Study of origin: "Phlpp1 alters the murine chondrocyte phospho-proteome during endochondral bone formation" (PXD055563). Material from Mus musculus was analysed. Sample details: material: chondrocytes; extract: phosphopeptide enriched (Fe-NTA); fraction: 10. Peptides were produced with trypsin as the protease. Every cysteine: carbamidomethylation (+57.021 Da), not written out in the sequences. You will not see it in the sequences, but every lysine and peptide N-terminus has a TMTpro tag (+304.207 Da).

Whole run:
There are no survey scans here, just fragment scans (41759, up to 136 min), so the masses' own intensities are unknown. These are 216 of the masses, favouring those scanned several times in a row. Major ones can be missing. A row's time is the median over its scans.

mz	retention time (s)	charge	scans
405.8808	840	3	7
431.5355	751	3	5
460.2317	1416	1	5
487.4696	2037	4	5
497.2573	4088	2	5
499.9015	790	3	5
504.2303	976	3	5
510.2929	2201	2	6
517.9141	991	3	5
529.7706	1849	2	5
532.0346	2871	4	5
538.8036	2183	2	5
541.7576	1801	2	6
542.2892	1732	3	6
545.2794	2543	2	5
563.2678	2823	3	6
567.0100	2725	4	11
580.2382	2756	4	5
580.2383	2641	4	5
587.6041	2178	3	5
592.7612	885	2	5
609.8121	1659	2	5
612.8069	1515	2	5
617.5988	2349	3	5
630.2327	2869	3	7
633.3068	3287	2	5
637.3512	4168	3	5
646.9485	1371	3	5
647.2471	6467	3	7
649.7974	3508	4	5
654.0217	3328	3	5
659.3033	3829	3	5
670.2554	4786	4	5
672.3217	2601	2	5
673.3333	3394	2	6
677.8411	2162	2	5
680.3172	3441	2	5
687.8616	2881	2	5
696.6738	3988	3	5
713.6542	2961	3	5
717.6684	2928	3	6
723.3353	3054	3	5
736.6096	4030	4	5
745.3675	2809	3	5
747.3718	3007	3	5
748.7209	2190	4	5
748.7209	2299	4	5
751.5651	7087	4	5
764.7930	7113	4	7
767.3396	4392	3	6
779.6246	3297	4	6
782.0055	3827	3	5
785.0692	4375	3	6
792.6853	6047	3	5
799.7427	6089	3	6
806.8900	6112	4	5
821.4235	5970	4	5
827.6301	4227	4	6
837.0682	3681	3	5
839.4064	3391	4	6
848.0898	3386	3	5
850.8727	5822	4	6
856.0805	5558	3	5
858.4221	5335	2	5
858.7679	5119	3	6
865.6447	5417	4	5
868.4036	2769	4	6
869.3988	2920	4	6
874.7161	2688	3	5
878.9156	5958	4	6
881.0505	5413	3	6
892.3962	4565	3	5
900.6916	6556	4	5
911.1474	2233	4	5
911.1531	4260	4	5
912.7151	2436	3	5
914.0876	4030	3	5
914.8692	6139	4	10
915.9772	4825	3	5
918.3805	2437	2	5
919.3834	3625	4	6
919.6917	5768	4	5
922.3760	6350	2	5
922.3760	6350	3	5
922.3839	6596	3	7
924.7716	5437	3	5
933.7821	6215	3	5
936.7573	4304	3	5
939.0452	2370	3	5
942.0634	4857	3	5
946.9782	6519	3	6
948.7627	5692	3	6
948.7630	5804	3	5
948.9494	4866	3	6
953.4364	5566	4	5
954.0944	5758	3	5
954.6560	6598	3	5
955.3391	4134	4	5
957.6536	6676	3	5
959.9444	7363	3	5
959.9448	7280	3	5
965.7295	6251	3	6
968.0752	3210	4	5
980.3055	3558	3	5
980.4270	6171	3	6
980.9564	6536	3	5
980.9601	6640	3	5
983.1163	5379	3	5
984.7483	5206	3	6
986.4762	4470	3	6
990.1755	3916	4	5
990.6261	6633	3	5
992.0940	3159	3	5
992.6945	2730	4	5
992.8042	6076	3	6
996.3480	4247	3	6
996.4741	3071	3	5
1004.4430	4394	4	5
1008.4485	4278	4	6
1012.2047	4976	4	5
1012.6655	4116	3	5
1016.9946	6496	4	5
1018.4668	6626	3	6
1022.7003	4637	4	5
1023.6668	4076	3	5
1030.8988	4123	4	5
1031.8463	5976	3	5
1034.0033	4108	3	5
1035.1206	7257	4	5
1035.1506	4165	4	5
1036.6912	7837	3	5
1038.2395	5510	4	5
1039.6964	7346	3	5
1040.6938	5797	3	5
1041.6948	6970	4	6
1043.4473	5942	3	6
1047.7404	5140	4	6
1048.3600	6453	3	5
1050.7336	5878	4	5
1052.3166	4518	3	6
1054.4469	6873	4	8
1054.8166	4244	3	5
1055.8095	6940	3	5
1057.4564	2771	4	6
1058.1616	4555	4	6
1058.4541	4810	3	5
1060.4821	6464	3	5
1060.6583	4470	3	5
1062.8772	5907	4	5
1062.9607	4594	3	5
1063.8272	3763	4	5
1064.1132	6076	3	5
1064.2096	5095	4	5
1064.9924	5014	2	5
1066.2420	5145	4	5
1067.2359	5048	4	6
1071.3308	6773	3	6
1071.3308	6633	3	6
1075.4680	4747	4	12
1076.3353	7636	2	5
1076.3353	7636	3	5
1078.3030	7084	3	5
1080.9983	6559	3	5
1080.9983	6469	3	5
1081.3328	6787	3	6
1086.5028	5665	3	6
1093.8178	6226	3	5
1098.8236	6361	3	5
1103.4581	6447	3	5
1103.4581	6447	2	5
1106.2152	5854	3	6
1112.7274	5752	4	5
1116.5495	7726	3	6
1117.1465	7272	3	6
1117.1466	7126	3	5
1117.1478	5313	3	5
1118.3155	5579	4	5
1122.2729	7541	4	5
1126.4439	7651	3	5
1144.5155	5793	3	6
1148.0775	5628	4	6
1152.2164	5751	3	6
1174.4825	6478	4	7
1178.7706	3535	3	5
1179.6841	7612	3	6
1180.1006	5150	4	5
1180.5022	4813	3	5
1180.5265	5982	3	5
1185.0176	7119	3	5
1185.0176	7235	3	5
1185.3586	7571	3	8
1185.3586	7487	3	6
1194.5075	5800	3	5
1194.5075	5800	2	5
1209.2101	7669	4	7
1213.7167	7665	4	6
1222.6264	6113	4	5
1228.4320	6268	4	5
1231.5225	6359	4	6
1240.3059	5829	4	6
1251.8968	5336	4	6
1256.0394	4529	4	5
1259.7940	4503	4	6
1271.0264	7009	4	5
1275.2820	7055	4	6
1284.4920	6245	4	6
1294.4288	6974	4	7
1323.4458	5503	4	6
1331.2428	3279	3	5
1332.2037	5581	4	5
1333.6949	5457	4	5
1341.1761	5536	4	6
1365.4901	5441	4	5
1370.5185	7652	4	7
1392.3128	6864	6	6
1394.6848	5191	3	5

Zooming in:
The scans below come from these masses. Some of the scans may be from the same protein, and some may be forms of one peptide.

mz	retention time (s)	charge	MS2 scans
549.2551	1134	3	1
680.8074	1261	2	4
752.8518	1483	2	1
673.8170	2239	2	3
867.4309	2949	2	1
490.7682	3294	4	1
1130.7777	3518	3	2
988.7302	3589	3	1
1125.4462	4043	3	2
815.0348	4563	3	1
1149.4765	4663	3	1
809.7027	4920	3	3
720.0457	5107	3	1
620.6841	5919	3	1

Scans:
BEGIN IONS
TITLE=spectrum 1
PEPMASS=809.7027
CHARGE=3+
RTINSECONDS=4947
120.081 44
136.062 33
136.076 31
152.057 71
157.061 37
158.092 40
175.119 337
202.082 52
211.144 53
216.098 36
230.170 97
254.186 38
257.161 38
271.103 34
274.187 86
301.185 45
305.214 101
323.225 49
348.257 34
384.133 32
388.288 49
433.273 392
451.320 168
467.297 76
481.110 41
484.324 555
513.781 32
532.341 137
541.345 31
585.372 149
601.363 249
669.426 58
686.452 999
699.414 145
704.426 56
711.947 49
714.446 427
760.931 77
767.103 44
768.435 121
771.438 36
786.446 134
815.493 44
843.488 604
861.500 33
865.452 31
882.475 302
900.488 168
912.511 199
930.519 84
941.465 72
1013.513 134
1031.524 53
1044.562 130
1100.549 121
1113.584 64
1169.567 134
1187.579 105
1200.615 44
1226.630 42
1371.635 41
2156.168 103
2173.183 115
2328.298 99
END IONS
Top hit: QVS[Phospho]LESNSS[Phospho]MNSNTPLVR
Confidence: strong, 90%
Protein: Fibroblast growth factor receptor 3 (Fgfr3, Q61851)
Explained peaks: 158.092 y1-NH3+, 175.119 y1+, 202.082 internal-SN, 211.144 internal-PL, 216.098 internal-NT, 257.161 y2-NH3+, 274.187 y2+, 305.214 cleaved tag, 433.273 b1+, 467.297 y4-NH3+, 484.324 y4+, 532.341 b2+, 585.372 y5+, 601.363 b3-H3PO4+, 699.414 y6+, 714.446 b4-H3PO4+, 768.435 y7-H2O+, 786.446 y7+, 843.488 b5-H3PO4+, 882.475 y8-H2O+, 900.488 y8+, 930.519 b6-H3PO4+, 941.465 b5+, 1013.513 y9-H2O+, 1031.524 y9+, 1044.562 b7-H3PO4+, 1100.549 y10-H3PO4+, 1187.579 y11-H3PO4+

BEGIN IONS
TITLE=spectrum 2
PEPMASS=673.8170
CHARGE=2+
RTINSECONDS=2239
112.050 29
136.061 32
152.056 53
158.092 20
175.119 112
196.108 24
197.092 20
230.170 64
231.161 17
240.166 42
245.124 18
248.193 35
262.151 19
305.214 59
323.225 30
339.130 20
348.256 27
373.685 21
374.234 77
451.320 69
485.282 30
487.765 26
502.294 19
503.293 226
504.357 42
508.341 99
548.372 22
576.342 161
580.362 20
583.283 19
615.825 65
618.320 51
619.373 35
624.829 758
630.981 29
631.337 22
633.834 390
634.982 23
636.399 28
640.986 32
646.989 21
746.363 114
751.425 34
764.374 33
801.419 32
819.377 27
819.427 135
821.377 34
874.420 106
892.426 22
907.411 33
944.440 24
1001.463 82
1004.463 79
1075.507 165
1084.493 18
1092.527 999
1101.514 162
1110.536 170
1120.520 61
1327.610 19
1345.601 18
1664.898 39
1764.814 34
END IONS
Top hit: S[Phospho]QEDQLSR
Confidence: very strong, 99%
Protein: Charged multivesicular body protein 1a (Chmp1a, Q921W0)
Explained peaks: 158.092 y1-NH3+, 175.119 y1+, 245.124 y2-NH3+, 262.151 y2+, 305.214 cleaved tag, 485.282 y4-H2O+, 502.294 b2-H3PO4+, 503.293 y4+, 618.320 y5+, 624.829 precursor-H3PO4++, 631.337 b3-H3PO4+, 746.363 b4-H3PO4+, 874.420 b5-H3PO4+

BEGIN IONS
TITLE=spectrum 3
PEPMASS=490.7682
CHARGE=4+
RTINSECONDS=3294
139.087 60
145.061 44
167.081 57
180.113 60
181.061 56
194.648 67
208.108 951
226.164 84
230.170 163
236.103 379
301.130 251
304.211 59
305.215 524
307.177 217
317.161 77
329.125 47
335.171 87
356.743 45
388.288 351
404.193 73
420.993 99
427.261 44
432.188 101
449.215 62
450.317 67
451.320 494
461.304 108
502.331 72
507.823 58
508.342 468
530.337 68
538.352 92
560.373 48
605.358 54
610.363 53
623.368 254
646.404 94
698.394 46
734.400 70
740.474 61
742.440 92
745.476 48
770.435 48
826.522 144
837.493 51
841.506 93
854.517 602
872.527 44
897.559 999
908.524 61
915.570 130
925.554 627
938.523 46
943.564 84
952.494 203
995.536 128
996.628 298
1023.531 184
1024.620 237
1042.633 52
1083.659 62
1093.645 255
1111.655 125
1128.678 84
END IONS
Top hit: S[Phospho]RPLNAVSQDGK
Confidence: moderate, 80%
Runners-up: SRPLNAVS[Phospho]QDGK [very weak, 15%]
Protein: Y-box-binding protein 3 (Ybx3, Q9JKB3)
Explained peaks, taking the likeliest candidate: 226.164 y1++, 305.215 cleaved tag, 451.320 y1+, 508.342 y2+, 530.337 b2-H3PO4+, 605.358 y3-H2O+, 623.368 y3+, 734.400 y4-NH3+, 740.474 b4-H3PO4+, 854.517 b5-H3PO4+, 925.554 b6-H3PO4+, 952.494 b5+, 995.536 a6+, 1023.531 b6+, 1024.620 b7-H3PO4+, 1111.655 b8-H3PO4+

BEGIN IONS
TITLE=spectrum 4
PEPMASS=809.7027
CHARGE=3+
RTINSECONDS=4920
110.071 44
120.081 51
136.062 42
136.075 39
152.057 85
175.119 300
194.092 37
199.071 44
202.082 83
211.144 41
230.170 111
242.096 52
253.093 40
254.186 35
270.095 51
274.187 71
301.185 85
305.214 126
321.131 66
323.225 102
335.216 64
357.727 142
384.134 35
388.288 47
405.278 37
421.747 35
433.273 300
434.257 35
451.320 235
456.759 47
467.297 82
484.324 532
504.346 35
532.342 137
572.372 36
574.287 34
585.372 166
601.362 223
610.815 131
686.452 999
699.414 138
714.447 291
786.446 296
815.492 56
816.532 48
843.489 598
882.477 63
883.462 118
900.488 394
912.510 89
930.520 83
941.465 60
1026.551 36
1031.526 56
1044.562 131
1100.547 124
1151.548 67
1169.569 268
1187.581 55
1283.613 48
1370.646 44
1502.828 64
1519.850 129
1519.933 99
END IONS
The same precursor as scan 1 and at about the same time. Recurring here: scan 1's y1+, y2+, y4+, y5+, y6+, y7+, y8+ and y9+.
Top hit: QVS[Phospho]LESNSS[Phospho]MNSNTPLVR
Confidence: strong, 90%
Runners-up: QVS[Phospho]LESNS[Phospho]SMNSNTPLVR [very weak, 10%]
Protein: Fibroblast growth factor receptor 3 (Fgfr3, Q61851)
Explained peaks, taking the likeliest candidate: 175.119 y1+, 202.082 internal-SN, 211.144 internal-PL, 274.187 y2+, 305.214 cleaved tag, 405.278 a1+, 433.273 b1+, 467.297 y4-NH3+, 484.324 y4+, 504.346 a2+, 532.342 b2+, 585.372 y5+, 601.362 b3-H3PO4+, 699.414 y6+, 714.447 b4-H3PO4+, 786.446 y7+, 843.489 b5-H3PO4+, 882.477 y8-H2O+, 883.462 y8-NH3+, 900.488 y8+, 930.520 b6-H3PO4+, 941.465 b5+, 1031.526 y9+, 1044.562 b7-H3PO4+, 1100.547 y10-H3PO4+, 1187.581 y11-H3PO4+

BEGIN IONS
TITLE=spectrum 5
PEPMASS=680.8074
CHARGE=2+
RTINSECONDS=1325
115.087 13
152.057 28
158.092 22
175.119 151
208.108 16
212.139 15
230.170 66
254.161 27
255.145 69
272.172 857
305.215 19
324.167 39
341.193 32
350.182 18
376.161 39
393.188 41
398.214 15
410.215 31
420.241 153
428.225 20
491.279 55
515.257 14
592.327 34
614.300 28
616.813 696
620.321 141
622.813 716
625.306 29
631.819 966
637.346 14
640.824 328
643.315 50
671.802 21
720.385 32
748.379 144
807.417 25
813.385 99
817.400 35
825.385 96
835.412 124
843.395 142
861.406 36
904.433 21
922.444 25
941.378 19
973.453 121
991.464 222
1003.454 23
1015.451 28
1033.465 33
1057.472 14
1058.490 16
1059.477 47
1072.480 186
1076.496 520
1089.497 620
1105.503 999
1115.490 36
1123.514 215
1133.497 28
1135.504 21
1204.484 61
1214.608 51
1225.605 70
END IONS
Top hit: DAEQSSS[Phospho]PR
Confidence: very strong, 99%
Protein: Nuclear factor 1 C-type (Nfic, P70255)
Explained peaks: 158.092 y1-NH3+, 175.119 y1+, 254.161 y2-H2O+, 255.145 y2-NH3+, 272.172 y2+, 305.215 cleaved tag, 341.193 y3-H3PO4+, 420.241 b1+, 428.225 y4-H3PO4+, 491.279 b2+, 515.257 y5-H3PO4+, 592.327 a3+, 620.321 b3+, 631.819 precursor-H3PO4++, 643.315 y6-H3PO4+, 671.802 precursor-H2O++, 720.385 a4+, 748.379 b4+, 807.417 a5+, 817.400 b5-H2O+, 835.412 b5+, 843.395 y8-H3PO4+, 904.433 b6-H2O+, 922.444 b6+, 941.378 y8+, 991.464 b7-H3PO4+

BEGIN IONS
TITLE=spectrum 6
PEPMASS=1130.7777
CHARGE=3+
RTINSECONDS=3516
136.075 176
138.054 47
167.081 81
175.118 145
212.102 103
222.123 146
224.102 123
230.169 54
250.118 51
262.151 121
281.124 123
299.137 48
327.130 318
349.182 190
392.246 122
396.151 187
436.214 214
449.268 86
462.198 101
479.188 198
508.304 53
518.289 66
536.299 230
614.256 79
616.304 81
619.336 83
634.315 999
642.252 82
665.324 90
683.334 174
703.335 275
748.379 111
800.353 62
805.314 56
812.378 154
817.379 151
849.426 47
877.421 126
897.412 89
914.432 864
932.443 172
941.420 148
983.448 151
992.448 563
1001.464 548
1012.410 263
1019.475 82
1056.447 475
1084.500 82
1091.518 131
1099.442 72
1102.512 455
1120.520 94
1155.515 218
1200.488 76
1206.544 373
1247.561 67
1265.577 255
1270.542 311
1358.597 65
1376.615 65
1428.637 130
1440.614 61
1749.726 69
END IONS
Top hit: SGSM[Oxidation]EEDVDTS[Phospho]PGGDYYTSPNS[Phospho]PTSSSR
Confidence: strong, 85%
Runners-up: SGSM[Oxidation]EEDVDT[Phospho]SPGGDYYTSPNS[Phospho]PTSSSR [very weak, 15%]
Protein: Nuclear factor 1 C-type (Nfic, P70255)
Explained peaks, taking the likeliest candidate: 136.075 imm. Y, 175.118 y1+, 212.102 internal-PN, 262.151 y2+, 281.124 internal-SPN-H2O, 299.137 internal-SPN, 327.130 internal-PGGD, 349.182 y3+, 392.246 b1+, 436.214 y4+, 449.268 b2+, 508.304 a3+, 518.289 b3-H2O+, 536.299 b3+, 616.304 y6-H2O+, 619.336 b4-CH4SO+, 634.315 y6+, 665.324 b4-H2O+, 683.334 b4+, 703.335 y7-H3PO4+, 748.379 b5-CH4SO+, 812.378 b5+, 817.379 y8-H3PO4+, 877.421 b6-CH4SO+, 914.432 y9-H3PO4+, 941.420 b6+, 992.448 b7-CH4SO+, 1001.464 y10-H3PO4+, 1012.410 y9+, 1056.447 b7+, 1091.518 b8-CH4SO+, 1099.442 y10+, 1102.512 y11-H3PO4+, 1155.515 b8+, 1200.488 y11+, 1206.544 b9-CH4SO+, 1265.577 y12-H3PO4+, 1270.542 b9+, 1428.637 y13-H3PO4+, 1440.614 b11-H3PO4+

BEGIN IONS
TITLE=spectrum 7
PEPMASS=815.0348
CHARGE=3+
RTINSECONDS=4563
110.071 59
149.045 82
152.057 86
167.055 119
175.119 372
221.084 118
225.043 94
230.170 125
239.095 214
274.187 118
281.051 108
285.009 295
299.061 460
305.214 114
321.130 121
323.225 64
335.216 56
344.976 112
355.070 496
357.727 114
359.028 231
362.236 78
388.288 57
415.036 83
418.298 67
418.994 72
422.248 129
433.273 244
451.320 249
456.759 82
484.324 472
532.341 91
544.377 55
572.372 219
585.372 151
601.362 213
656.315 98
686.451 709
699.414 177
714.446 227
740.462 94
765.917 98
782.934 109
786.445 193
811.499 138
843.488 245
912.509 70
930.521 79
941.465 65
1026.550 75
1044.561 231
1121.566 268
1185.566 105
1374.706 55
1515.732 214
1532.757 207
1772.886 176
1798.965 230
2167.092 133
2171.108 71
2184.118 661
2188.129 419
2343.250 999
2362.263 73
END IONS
Against scan 1, the neutral mass is about 16.00 Da heavier. The peaks in common include scan 1's b2+, b5+, y1+, y2+, y4+, y5+, y6+ and y7+.
Top hit: QVS[Phospho]LESNS[Phospho]SM[Oxidation]NSNTPLVR
Confidence: weak, 50%
Runners-up: QVS[Phospho]LESNSS[Phospho]M[Oxidation]NSNTPLVR [weak, 45%]
Protein: Fibroblast growth factor receptor 3 (Fgfr3, Q61851)
Explained peaks, taking the likeliest candidate: 175.119 y1+, 274.187 y2+, 305.214 cleaved tag, 433.273 b1+, 484.324 y4+, 532.341 b2+, 585.372 y5+, 601.362 b3-H3PO4+, 699.414 y6+, 714.446 b4-H3PO4+, 786.445 y7+, 843.488 b5-H3PO4+, 930.521 b6-H3PO4+, 941.465 b5+, 1044.561 b7-H3PO4+

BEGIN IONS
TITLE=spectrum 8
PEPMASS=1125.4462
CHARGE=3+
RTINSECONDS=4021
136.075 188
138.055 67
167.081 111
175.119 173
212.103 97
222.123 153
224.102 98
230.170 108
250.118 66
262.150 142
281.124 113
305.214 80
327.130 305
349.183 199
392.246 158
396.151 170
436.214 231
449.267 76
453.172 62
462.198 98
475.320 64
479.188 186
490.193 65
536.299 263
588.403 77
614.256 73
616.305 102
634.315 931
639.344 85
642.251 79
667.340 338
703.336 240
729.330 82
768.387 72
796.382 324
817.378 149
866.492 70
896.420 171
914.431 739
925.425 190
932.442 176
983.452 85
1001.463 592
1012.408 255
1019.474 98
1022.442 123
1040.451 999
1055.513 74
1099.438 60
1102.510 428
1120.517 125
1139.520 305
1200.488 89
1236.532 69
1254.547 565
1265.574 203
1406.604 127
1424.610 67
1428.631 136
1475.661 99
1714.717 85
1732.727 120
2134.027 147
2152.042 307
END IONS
Compared with scan 6, the neutral mass is about 15.99 Da lighter. Recurring here: scan 6's y1+, y2+, y3+, y4+, y6+, y9+, y10+ and y11+. Shifted by that mass: that scan's b4+ to 667.340, b5+ to 796.382, b6+ to 925.425, b7+ to 1040.451, b8+ to 1139.520.
Top hit: SGSMEEDVDTS[Phospho]PGGDYYTSPNS[Phospho]PTSSSR
Confidence: strong, 95%
Runners-up: SGSMEEDVDT[Phospho]SPGGDYYTSPNS[Phospho]PTSSSR [very weak, 5%]
Protein: Nuclear factor 1 C-type (Nfic, P70255)
Explained peaks, taking the likeliest candidate: 136.075 imm. Y, 175.119 y1+, 212.103 internal-PN, 262.150 y2+, 305.214 cleaved tag, 327.130 internal-PGGD, 349.183 y3+, 392.246 b1+, 436.214 y4+, 449.267 b2+, 490.193 internal-PGGDY, 536.299 b3+, 616.305 y6-H2O+, 634.315 y6+, 639.344 a4+, 667.340 b4+, 703.336 y7-H3PO4+, 768.387 a5+, 796.382 b5+, 817.378 y8-H3PO4+, 914.431 y9-H3PO4+, 925.425 b6+, 1001.463 y10-H3PO4+, 1012.408 y9+, 1022.442 b7-H2O+, 1040.451 b7+, 1099.438 y10+, 1102.510 y11-H3PO4+, 1139.520 b8+, 1200.488 y11+, 1236.532 b9-H2O+, 1254.547 b9+, 1265.574 y12-H3PO4+, 1424.610 b11-H3PO4+, 1428.631 y13-H3PO4+

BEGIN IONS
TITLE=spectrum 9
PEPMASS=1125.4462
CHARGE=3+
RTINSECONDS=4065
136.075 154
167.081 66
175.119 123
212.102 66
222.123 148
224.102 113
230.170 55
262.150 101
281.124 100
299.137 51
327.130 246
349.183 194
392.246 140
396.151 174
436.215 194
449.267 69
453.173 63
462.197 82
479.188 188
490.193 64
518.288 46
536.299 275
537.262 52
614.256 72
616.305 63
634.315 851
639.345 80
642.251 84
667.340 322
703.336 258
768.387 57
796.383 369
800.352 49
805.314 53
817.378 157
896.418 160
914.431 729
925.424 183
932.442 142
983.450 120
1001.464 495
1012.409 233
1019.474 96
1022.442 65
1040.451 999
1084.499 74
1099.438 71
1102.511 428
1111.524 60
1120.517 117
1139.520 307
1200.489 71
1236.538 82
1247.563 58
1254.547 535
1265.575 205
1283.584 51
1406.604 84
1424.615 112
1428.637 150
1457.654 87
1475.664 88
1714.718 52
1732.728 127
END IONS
Same precursor as scan 8. The peaks in common include scan 8's y1+, y2+, y3+, y4+, y6+, y9+, y10+ and y11+.
Top hit: SGSMEEDVDTS[Phospho]PGGDYYTSPNS[Phospho]PTSSSR
Confidence: strong, 95%
Runners-up: SGSMEEDVDT[Phospho]SPGGDYYTSPNS[Phospho]PTSSSR [very weak, 5%]
Protein: Nuclear factor 1 C-type (Nfic, P70255)
Explained peaks, taking the likeliest candidate: 136.075 imm. Y, 175.119 y1+, 212.102 internal-PN, 262.150 y2+, 281.124 internal-SPN-H2O, 299.137 internal-SPN, 327.130 internal-PGGD, 349.183 y3+, 392.246 b1+, 436.215 y4+, 449.267 b2+, 490.193 internal-PGGDY, 518.288 b3-H2O+, 536.299 b3+, 537.262 y5+, 616.305 y6-H2O+, 634.315 y6+, 639.345 a4+, 667.340 b4+, 703.336 y7-H3PO4+, 768.387 a5+, 796.383 b5+, 817.378 y8-H3PO4+, 914.431 y9-H3PO4+, 925.424 b6+, 1001.464 y10-H3PO4+, 1012.409 y9+, 1022.442 b7-H2O+, 1040.451 b7+, 1099.438 y10+, 1102.511 y11-H3PO4+, 1111.524 a8+, 1139.520 b8+, 1200.489 y11+, 1236.538 b9-H2O+, 1254.547 b9+, 1265.575 y12-H3PO4+, 1424.615 b11-H3PO4+, 1428.637 y13-H3PO4+

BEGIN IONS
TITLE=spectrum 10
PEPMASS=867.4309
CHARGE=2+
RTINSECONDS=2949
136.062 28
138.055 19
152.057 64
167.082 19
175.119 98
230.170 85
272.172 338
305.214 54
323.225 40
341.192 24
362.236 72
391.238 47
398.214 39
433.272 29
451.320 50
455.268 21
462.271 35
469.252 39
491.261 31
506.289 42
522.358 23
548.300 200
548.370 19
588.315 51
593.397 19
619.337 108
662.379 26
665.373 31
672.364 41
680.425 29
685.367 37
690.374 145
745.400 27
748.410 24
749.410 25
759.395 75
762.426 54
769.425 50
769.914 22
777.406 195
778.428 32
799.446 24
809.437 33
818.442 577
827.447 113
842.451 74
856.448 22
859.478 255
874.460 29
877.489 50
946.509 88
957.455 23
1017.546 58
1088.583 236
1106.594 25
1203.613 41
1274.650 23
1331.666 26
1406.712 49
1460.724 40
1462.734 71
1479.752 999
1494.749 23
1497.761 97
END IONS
Top hit: GADAASPPPVAGS[Phospho]PR
Confidence: very strong, 99%
Protein: DDB1- and CUL4-associated factor 10 (Dcaf10, A2AKB9)
Explained peaks: 175.119 y1+, 272.172 y2+, 305.214 cleaved tag, 341.192 y3-H3PO4+, 362.236 b1+, 398.214 y4-H3PO4+, 433.272 b2+, 462.271 internal-PPPVA, 469.252 y5-H3PO4+, 548.300 b3+, 619.337 b4+, 662.379 a5+, 665.373 y7-H3PO4+, 672.364 b5-H2O+, 690.374 b5+, 749.410 a6+, 759.395 b6-H2O+, 762.426 y8-H3PO4+, 777.406 b6+, 818.442 precursor-H3PO4++, 856.448 b7-H2O+, 859.478 y9-H3PO4+, 874.460 b7+, 946.509 y10-H3PO4+, 957.455 y9+, 1017.546 y11-H3PO4+, 1088.583 y12-H3PO4+, 1203.613 y13-H3PO4+, 1274.650 y14-H3PO4+

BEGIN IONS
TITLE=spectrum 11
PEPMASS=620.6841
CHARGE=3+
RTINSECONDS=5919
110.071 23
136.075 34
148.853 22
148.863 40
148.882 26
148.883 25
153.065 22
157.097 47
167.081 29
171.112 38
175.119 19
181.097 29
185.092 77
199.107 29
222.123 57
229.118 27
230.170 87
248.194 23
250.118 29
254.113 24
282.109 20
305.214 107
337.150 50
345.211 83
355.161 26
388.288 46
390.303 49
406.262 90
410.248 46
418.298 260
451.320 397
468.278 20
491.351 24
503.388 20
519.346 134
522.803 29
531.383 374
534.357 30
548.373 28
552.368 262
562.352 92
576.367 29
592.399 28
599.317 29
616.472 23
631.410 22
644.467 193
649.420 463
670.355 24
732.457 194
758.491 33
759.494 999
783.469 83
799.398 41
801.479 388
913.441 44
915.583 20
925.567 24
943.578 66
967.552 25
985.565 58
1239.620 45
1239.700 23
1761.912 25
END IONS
Top hit: LLLDPSST[Phospho]PTK
Confidence: strong, 95%
Protein: Ragulator complex protein LAMTOR1 (Lamtor1, Q9CQ22)
Explained peaks: 157.097 internal-PS-CO, 167.081 internal-PS-H2O, 171.112 internal-PT-CO, 181.097 internal-PT-H2O, 185.092 internal-PS, 199.107 internal-PT, 229.118 internal-LD, 305.214 cleaved tag, 390.303 a1+, 410.248 y5-H3PO4++, 418.298 b1+, 451.320 y1+, 503.388 a2+, 531.383 b2+, 534.357 y2-H2O+, 552.368 y2+, 616.472 a3+, 631.410 y3-H2O+, 644.467 b3+, 649.420 y3+, 732.457 y4-H3PO4+, 759.494 b4+, 915.583 a6+, 925.567 b6-H2O+, 943.578 b6+

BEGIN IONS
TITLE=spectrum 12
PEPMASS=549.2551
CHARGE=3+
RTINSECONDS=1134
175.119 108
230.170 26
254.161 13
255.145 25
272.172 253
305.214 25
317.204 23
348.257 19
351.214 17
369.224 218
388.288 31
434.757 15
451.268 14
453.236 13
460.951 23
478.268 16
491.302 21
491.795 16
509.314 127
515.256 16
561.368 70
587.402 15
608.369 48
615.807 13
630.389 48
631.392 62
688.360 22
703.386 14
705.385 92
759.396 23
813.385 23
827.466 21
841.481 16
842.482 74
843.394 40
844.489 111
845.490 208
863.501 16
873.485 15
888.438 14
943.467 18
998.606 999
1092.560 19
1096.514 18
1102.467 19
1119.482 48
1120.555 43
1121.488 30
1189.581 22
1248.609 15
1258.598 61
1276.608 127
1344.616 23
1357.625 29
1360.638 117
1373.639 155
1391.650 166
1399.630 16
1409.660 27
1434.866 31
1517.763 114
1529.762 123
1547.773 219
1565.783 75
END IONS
Compared with scan 5, this peptide measures about 285.14 Da heavier. The peaks in common include that scan's y1+ and y2+. Shifted by that mass: that scan's b1+ to 705.385 (b3+ here), b5+ to 1120.555 (b7+ here).
Top hit: ERDAEQSSS[Phospho]PR
Confidence: strong, 90%
Runners-up: ERDAEQSS[Phospho]SPR [very weak, 5%]
Protein: Nuclear factor 1 C-type (Nfic, P70255)
Explained peaks, taking the likeliest candidate: 175.119 y1+, 254.161 y2-H2O+, 255.145 y2-NH3+, 272.172 y2+, 305.214 cleaved tag, 453.236 b5++, 515.256 y5-H3PO4+, 688.360 b3-NH3+, 705.385 b3+, 759.396 b4-NH3+, 843.394 y8-H3PO4+, 888.438 b5-NH3+, 1092.560 a7+, 1120.555 b7+, 1189.581 b8-H2O+, 1276.608 b9-H3PO4+

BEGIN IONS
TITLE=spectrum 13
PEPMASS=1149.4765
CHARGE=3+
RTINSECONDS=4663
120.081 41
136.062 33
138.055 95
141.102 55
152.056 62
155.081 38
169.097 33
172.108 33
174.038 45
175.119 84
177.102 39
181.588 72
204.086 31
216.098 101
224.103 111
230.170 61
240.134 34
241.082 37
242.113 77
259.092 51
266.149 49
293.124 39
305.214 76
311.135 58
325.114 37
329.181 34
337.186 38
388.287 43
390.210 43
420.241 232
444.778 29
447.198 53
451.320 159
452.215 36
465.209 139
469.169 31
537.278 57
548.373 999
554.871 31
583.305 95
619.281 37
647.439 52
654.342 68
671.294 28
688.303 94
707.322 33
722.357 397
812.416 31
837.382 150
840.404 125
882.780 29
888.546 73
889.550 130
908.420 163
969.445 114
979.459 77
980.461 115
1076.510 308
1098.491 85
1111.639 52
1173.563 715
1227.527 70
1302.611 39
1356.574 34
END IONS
Top hit: N[Deamidated]Y[Phospho]AGEEEEEGSGSSEGFEPPAADGQFSGAR
Confidence: strong, 90%
Protein: Y-box-binding protein 3 (Ybx3, Q9JKB3)
Explained peaks: 120.081 imm. F, 175.119 y1+, 216.098 internal-SGA, 240.134 internal-PAA, 266.149 internal-PPA, 305.214 cleaved tag, 337.186 internal-PPAA, 390.210 y4+, 420.241 b1+, 452.215 internal-PPAAD, 537.278 y5+, 722.357 y7+, 837.382 y8+, 908.420 y9+, 979.459 y10+, 1076.510 y11+, 1173.563 y12+, 1302.611 y13+

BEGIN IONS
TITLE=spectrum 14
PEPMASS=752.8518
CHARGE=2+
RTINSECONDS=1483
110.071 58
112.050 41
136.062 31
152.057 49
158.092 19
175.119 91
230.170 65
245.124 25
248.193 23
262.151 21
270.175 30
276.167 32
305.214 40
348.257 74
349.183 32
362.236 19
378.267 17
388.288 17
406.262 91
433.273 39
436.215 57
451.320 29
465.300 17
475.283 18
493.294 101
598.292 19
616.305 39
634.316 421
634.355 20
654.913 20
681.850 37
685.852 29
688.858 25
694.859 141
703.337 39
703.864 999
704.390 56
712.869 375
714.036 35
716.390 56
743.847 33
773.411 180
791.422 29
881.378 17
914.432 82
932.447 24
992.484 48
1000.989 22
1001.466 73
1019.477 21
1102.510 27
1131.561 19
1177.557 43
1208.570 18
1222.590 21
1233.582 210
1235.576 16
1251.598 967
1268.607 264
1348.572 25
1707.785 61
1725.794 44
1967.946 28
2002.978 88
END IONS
Compared with scan 8, the neutral mass is about 1869.63 Da lighter. Recurring here: that scan's y1+, y2+, y3+, y4+ and y6+.
Top hit: TSPNS[Phospho]PTSSSR
Confidence: very strong, 98%
Protein: Nuclear factor 1 C-type (Nfic, P70255)
Explained peaks: 158.092 y1-NH3+, 175.119 y1+, 245.124 y2-NH3+, 262.151 y2+, 305.214 cleaved tag, 349.183 y3+, 378.267 a1+, 406.262 b1+, 436.215 y4+, 465.300 a2+, 475.283 b2-H2O+, 493.294 b2+, 616.305 y6-H2O+, 634.316 y6+, 703.337 y7-H3PO4+, 703.864 precursor-H3PO4++, 704.390 b4+, 743.847 precursor-H2O++, 773.411 b5-H3PO4+, 914.432 y9-H3PO4+, 1001.466 y10-H3PO4+

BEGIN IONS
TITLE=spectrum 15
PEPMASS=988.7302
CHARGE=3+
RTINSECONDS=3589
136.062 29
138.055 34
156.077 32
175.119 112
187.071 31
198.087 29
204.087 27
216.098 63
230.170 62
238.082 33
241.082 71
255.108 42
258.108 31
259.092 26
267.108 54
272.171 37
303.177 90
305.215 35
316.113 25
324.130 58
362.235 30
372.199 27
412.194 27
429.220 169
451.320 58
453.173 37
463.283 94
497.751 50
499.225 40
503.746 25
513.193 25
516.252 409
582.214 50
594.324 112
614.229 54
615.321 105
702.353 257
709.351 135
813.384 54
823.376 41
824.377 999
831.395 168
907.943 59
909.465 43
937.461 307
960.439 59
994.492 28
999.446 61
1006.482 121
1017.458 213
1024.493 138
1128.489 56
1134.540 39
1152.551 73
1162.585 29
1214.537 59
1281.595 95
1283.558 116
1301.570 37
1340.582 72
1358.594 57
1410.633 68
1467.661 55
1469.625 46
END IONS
Top hit: GTMDDISQEEGSS[Phospho]QGEESVSGS[Phospho]QR
Confidence: weak, 55%
Runners-up: GTMDDISQEEGS[Phospho]SQGEESVSGS[Phospho]QR [weak, 40%]
Protein: Structural maintenance of chromosomes protein 1A (Smc1a, Q9CU62)
Explained peaks, taking the likeliest candidate: 175.119 y1+, 187.071 internal-EG, 198.087 internal-SQ-H2O, 216.098 internal-SQ, 241.082 internal-EE-H2O, 258.108 internal-QE, 259.092 internal-EE, 303.177 y2+, 305.215 cleaved tag, 316.113 internal-EEG, 362.235 b1+, 372.199 y3-H3PO4+, 429.220 y4-H3PO4+, 463.283 b2+, 516.252 y5-H3PO4+, 594.324 b3+, 614.229 y5+, 615.321 y6-H3PO4+, 702.353 y7-H3PO4+, 709.351 b4+, 824.377 b5+, 831.395 y8-H3PO4+, 909.465 a6+, 937.461 b6+, 960.439 y9-H3PO4+, 1006.482 b7-H2O+, 1017.458 y10-H3PO4+, 1024.493 b7+, 1134.540 b8-H2O+, 1152.551 b8+, 1281.595 b9+, 1410.633 b10+, 1467.661 b11+

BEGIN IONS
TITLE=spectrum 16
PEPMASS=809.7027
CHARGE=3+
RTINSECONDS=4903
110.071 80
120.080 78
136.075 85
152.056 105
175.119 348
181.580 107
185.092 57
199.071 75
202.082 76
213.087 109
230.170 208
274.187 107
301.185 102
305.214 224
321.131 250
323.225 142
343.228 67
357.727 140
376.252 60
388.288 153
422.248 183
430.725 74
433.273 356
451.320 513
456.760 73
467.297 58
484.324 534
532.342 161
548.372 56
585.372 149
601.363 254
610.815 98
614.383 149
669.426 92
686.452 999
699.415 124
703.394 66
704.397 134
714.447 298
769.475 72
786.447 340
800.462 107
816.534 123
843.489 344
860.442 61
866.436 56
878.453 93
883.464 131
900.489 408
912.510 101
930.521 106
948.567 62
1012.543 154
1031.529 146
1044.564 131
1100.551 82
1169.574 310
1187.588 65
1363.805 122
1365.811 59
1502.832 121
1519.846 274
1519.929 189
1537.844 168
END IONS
The same precursor as scan 1. Recurring here: that scan's y1+, y2+, y4+, y5+, y6+, y7+, y8+ and y9+.
Top hit: QVS[Phospho]LESNSS[Phospho]MNSNTPLVR
Confidence: strong, 85%
Runners-up: QVS[Phospho]LESNS[Phospho]SMNSNTPLVR [very weak, 10%]
Protein: Fibroblast growth factor receptor 3 (Fgfr3, Q61851)
Explained peaks, taking the likeliest candidate: 175.119 y1+, 274.187 y2+, 305.214 cleaved tag, 433.273 b1+, 467.297 y4-NH3+, 484.324 y4+, 532.342 b2+, 585.372 y5+, 601.363 b3-H3PO4+, 699.415 y6+, 714.447 b4-H3PO4+, 786.447 y7+, 843.489 b5-H3PO4+, 883.464 y8-NH3+, 900.489 y8+, 930.521 b6-H3PO4+, 1031.529 y9+, 1044.564 b7-H3PO4+, 1100.551 y10-H3PO4+, 1187.588 y11-H3PO4+

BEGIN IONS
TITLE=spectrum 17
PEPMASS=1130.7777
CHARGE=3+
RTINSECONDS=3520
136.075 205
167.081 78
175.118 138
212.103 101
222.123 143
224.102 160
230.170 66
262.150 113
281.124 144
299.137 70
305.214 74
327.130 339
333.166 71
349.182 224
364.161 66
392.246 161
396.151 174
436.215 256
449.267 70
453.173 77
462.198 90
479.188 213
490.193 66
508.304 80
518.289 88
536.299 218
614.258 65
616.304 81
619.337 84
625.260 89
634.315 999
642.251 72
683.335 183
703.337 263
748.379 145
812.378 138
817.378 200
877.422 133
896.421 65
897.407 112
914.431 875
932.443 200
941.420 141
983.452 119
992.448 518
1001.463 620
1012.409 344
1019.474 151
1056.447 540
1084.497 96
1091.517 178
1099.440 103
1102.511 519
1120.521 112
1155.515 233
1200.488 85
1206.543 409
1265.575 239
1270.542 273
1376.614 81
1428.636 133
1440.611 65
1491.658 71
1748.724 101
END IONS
The same precursor as scan 6 and at about the same time. Shared peaks include scan 6's y1+, y2+, y3+, y4+, y6+, y9+, y10+ and y11+.
Top hit: SGSM[Oxidation]EEDVDTS[Phospho]PGGDYYTSPNS[Phospho]PTSSSR
Confidence: strong, 85%
Runners-up: SGSM[Oxidation]EEDVDT[Phospho]SPGGDYYTSPNS[Phospho]PTSSSR [very weak, 15%]
Protein: Nuclear factor 1 C-type (Nfic, P70255)
Explained peaks, taking the likeliest candidate: 136.075 imm. Y, 175.118 y1+, 212.103 internal-PN, 262.150 y2+, 281.124 internal-SPN-H2O, 299.137 internal-SPN, 305.214 cleaved tag, 327.130 internal-PGGD, 349.182 y3+, 392.246 b1+, 436.215 y4+, 449.267 b2+, 490.193 internal-PGGDY, 508.304 a3+, 518.289 b3-H2O+, 536.299 b3+, 616.304 y6-H2O+, 619.337 b4-CH4SO+, 634.315 y6+, 683.335 b4+, 703.337 y7-H3PO4+, 748.379 b5-CH4SO+, 812.378 b5+, 817.378 y8-H3PO4+, 877.422 b6-CH4SO+, 914.431 y9-H3PO4+, 941.420 b6+, 992.448 b7-CH4SO+, 1001.463 y10-H3PO4+, 1012.409 y9+, 1056.447 b7+, 1091.517 b8-CH4SO+, 1099.440 y10+, 1102.511 y11-H3PO4+, 1155.515 b8+, 1200.488 y11+, 1206.543 b9-CH4SO+, 1265.575 y12-H3PO4+, 1270.542 b9+, 1428.636 y13-H3PO4+, 1440.611 b11-H3PO4+

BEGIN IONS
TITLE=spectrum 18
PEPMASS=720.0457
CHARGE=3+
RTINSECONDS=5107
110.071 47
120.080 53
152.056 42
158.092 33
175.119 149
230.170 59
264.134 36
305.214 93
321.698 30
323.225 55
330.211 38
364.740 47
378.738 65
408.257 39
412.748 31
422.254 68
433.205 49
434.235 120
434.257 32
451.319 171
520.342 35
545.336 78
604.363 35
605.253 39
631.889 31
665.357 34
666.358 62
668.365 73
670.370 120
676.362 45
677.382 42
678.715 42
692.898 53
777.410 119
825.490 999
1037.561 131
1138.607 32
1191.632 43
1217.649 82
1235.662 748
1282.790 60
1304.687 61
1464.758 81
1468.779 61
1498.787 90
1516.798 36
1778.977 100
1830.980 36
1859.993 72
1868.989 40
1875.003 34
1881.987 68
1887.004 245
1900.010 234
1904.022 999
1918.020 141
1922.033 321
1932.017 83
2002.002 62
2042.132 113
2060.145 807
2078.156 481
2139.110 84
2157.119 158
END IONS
Top hit: TRPPS[Phospho]PTFITIESTAR
Confidence: very strong, 98%
Protein: Xin actin-binding repeat-containing protein 2 (Xirp2, Q4U4S6)
Explained peaks: 120.080 imm. F, 158.092 y1-NH3+, 175.119 y1+, 305.214 cleaved tag, 321.698 b3-NH3++, 330.211 b3++, 378.738 b4++, 434.235 y4+, 545.336 b2-NH3+, 676.362 y6+, 692.898 b10-H3PO4++, 777.410 y7+, 825.490 b5-H3PO4+, 1037.561 y9+, 1138.607 y10+, 1217.649 y11-H2O+, 1235.662 y11+, 1304.687 y12-H3PO4+, 1464.758 b10-H2O+, 1498.787 y14-H3PO4+

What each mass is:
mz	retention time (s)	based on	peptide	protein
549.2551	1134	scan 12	ERDAEQSSS[Phospho]PR (site uncertain)	Nfic
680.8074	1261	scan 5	DAEQSSS[Phospho]PR	Nfic
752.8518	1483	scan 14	TSPNS[Phospho]PTSSSR	Nfic
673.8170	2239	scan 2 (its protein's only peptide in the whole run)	S[Phospho]QEDQLSR	Chmp1a (rests on one peptide)
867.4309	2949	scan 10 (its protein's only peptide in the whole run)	GADAASPPPVAGS[Phospho]PR	Dcaf10 (rests on one peptide)
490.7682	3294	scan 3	S[Phospho]RPLNAVSQDGK (site uncertain)	Ybx3
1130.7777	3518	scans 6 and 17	SGSM[Oxidation]EEDVDTS[Phospho]PGGDYYTSPNS[Phospho]PTSSSR (site uncertain)	Nfic
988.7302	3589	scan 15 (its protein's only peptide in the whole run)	GTMDDISQEEGSS[Phospho]QGEESVSGS[Phospho]QR (site uncertain)	Smc1a (rests on one peptide)
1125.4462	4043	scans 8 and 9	SGSMEEDVDTS[Phospho]PGGDYYTSPNS[Phospho]PTSSSR (site uncertain)	Nfic
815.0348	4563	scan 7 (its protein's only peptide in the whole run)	QVS[Phospho]LESNS[Phospho]SM[Oxidation]NSNTPLVR (site uncertain)	Fgfr3 (rests on one peptide)
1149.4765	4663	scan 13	N[Deamidated]Y[Phospho]AGEEEEEGSGSSEGFEPPAADGQFSGAR	Ybx3
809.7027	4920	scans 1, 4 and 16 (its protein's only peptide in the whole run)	QVS[Phospho]LESNSS[Phospho]MNSNTPLVR	Fgfr3 (rests on one peptide)
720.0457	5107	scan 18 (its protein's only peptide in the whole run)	TRPPS[Phospho]PTFITIESTAR	Xirp2 (rests on one peptide)
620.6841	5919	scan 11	LLLDPSST[Phospho]PTK	Lamtor1

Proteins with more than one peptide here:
- Scans 3 and 13: 2 peptides of Y-box-binding protein 3 (Ybx3, Q9JKB3). These scans cover residues 183-212 and 328-339 of its 361 residues.
- Scans 5, 6, 8, 9, 12, 14 and 17: 4 peptides of Nuclear factor 1 C-type (Nfic, P70255). These scans cover residues 186-196 and 284-311 of its 439 residues.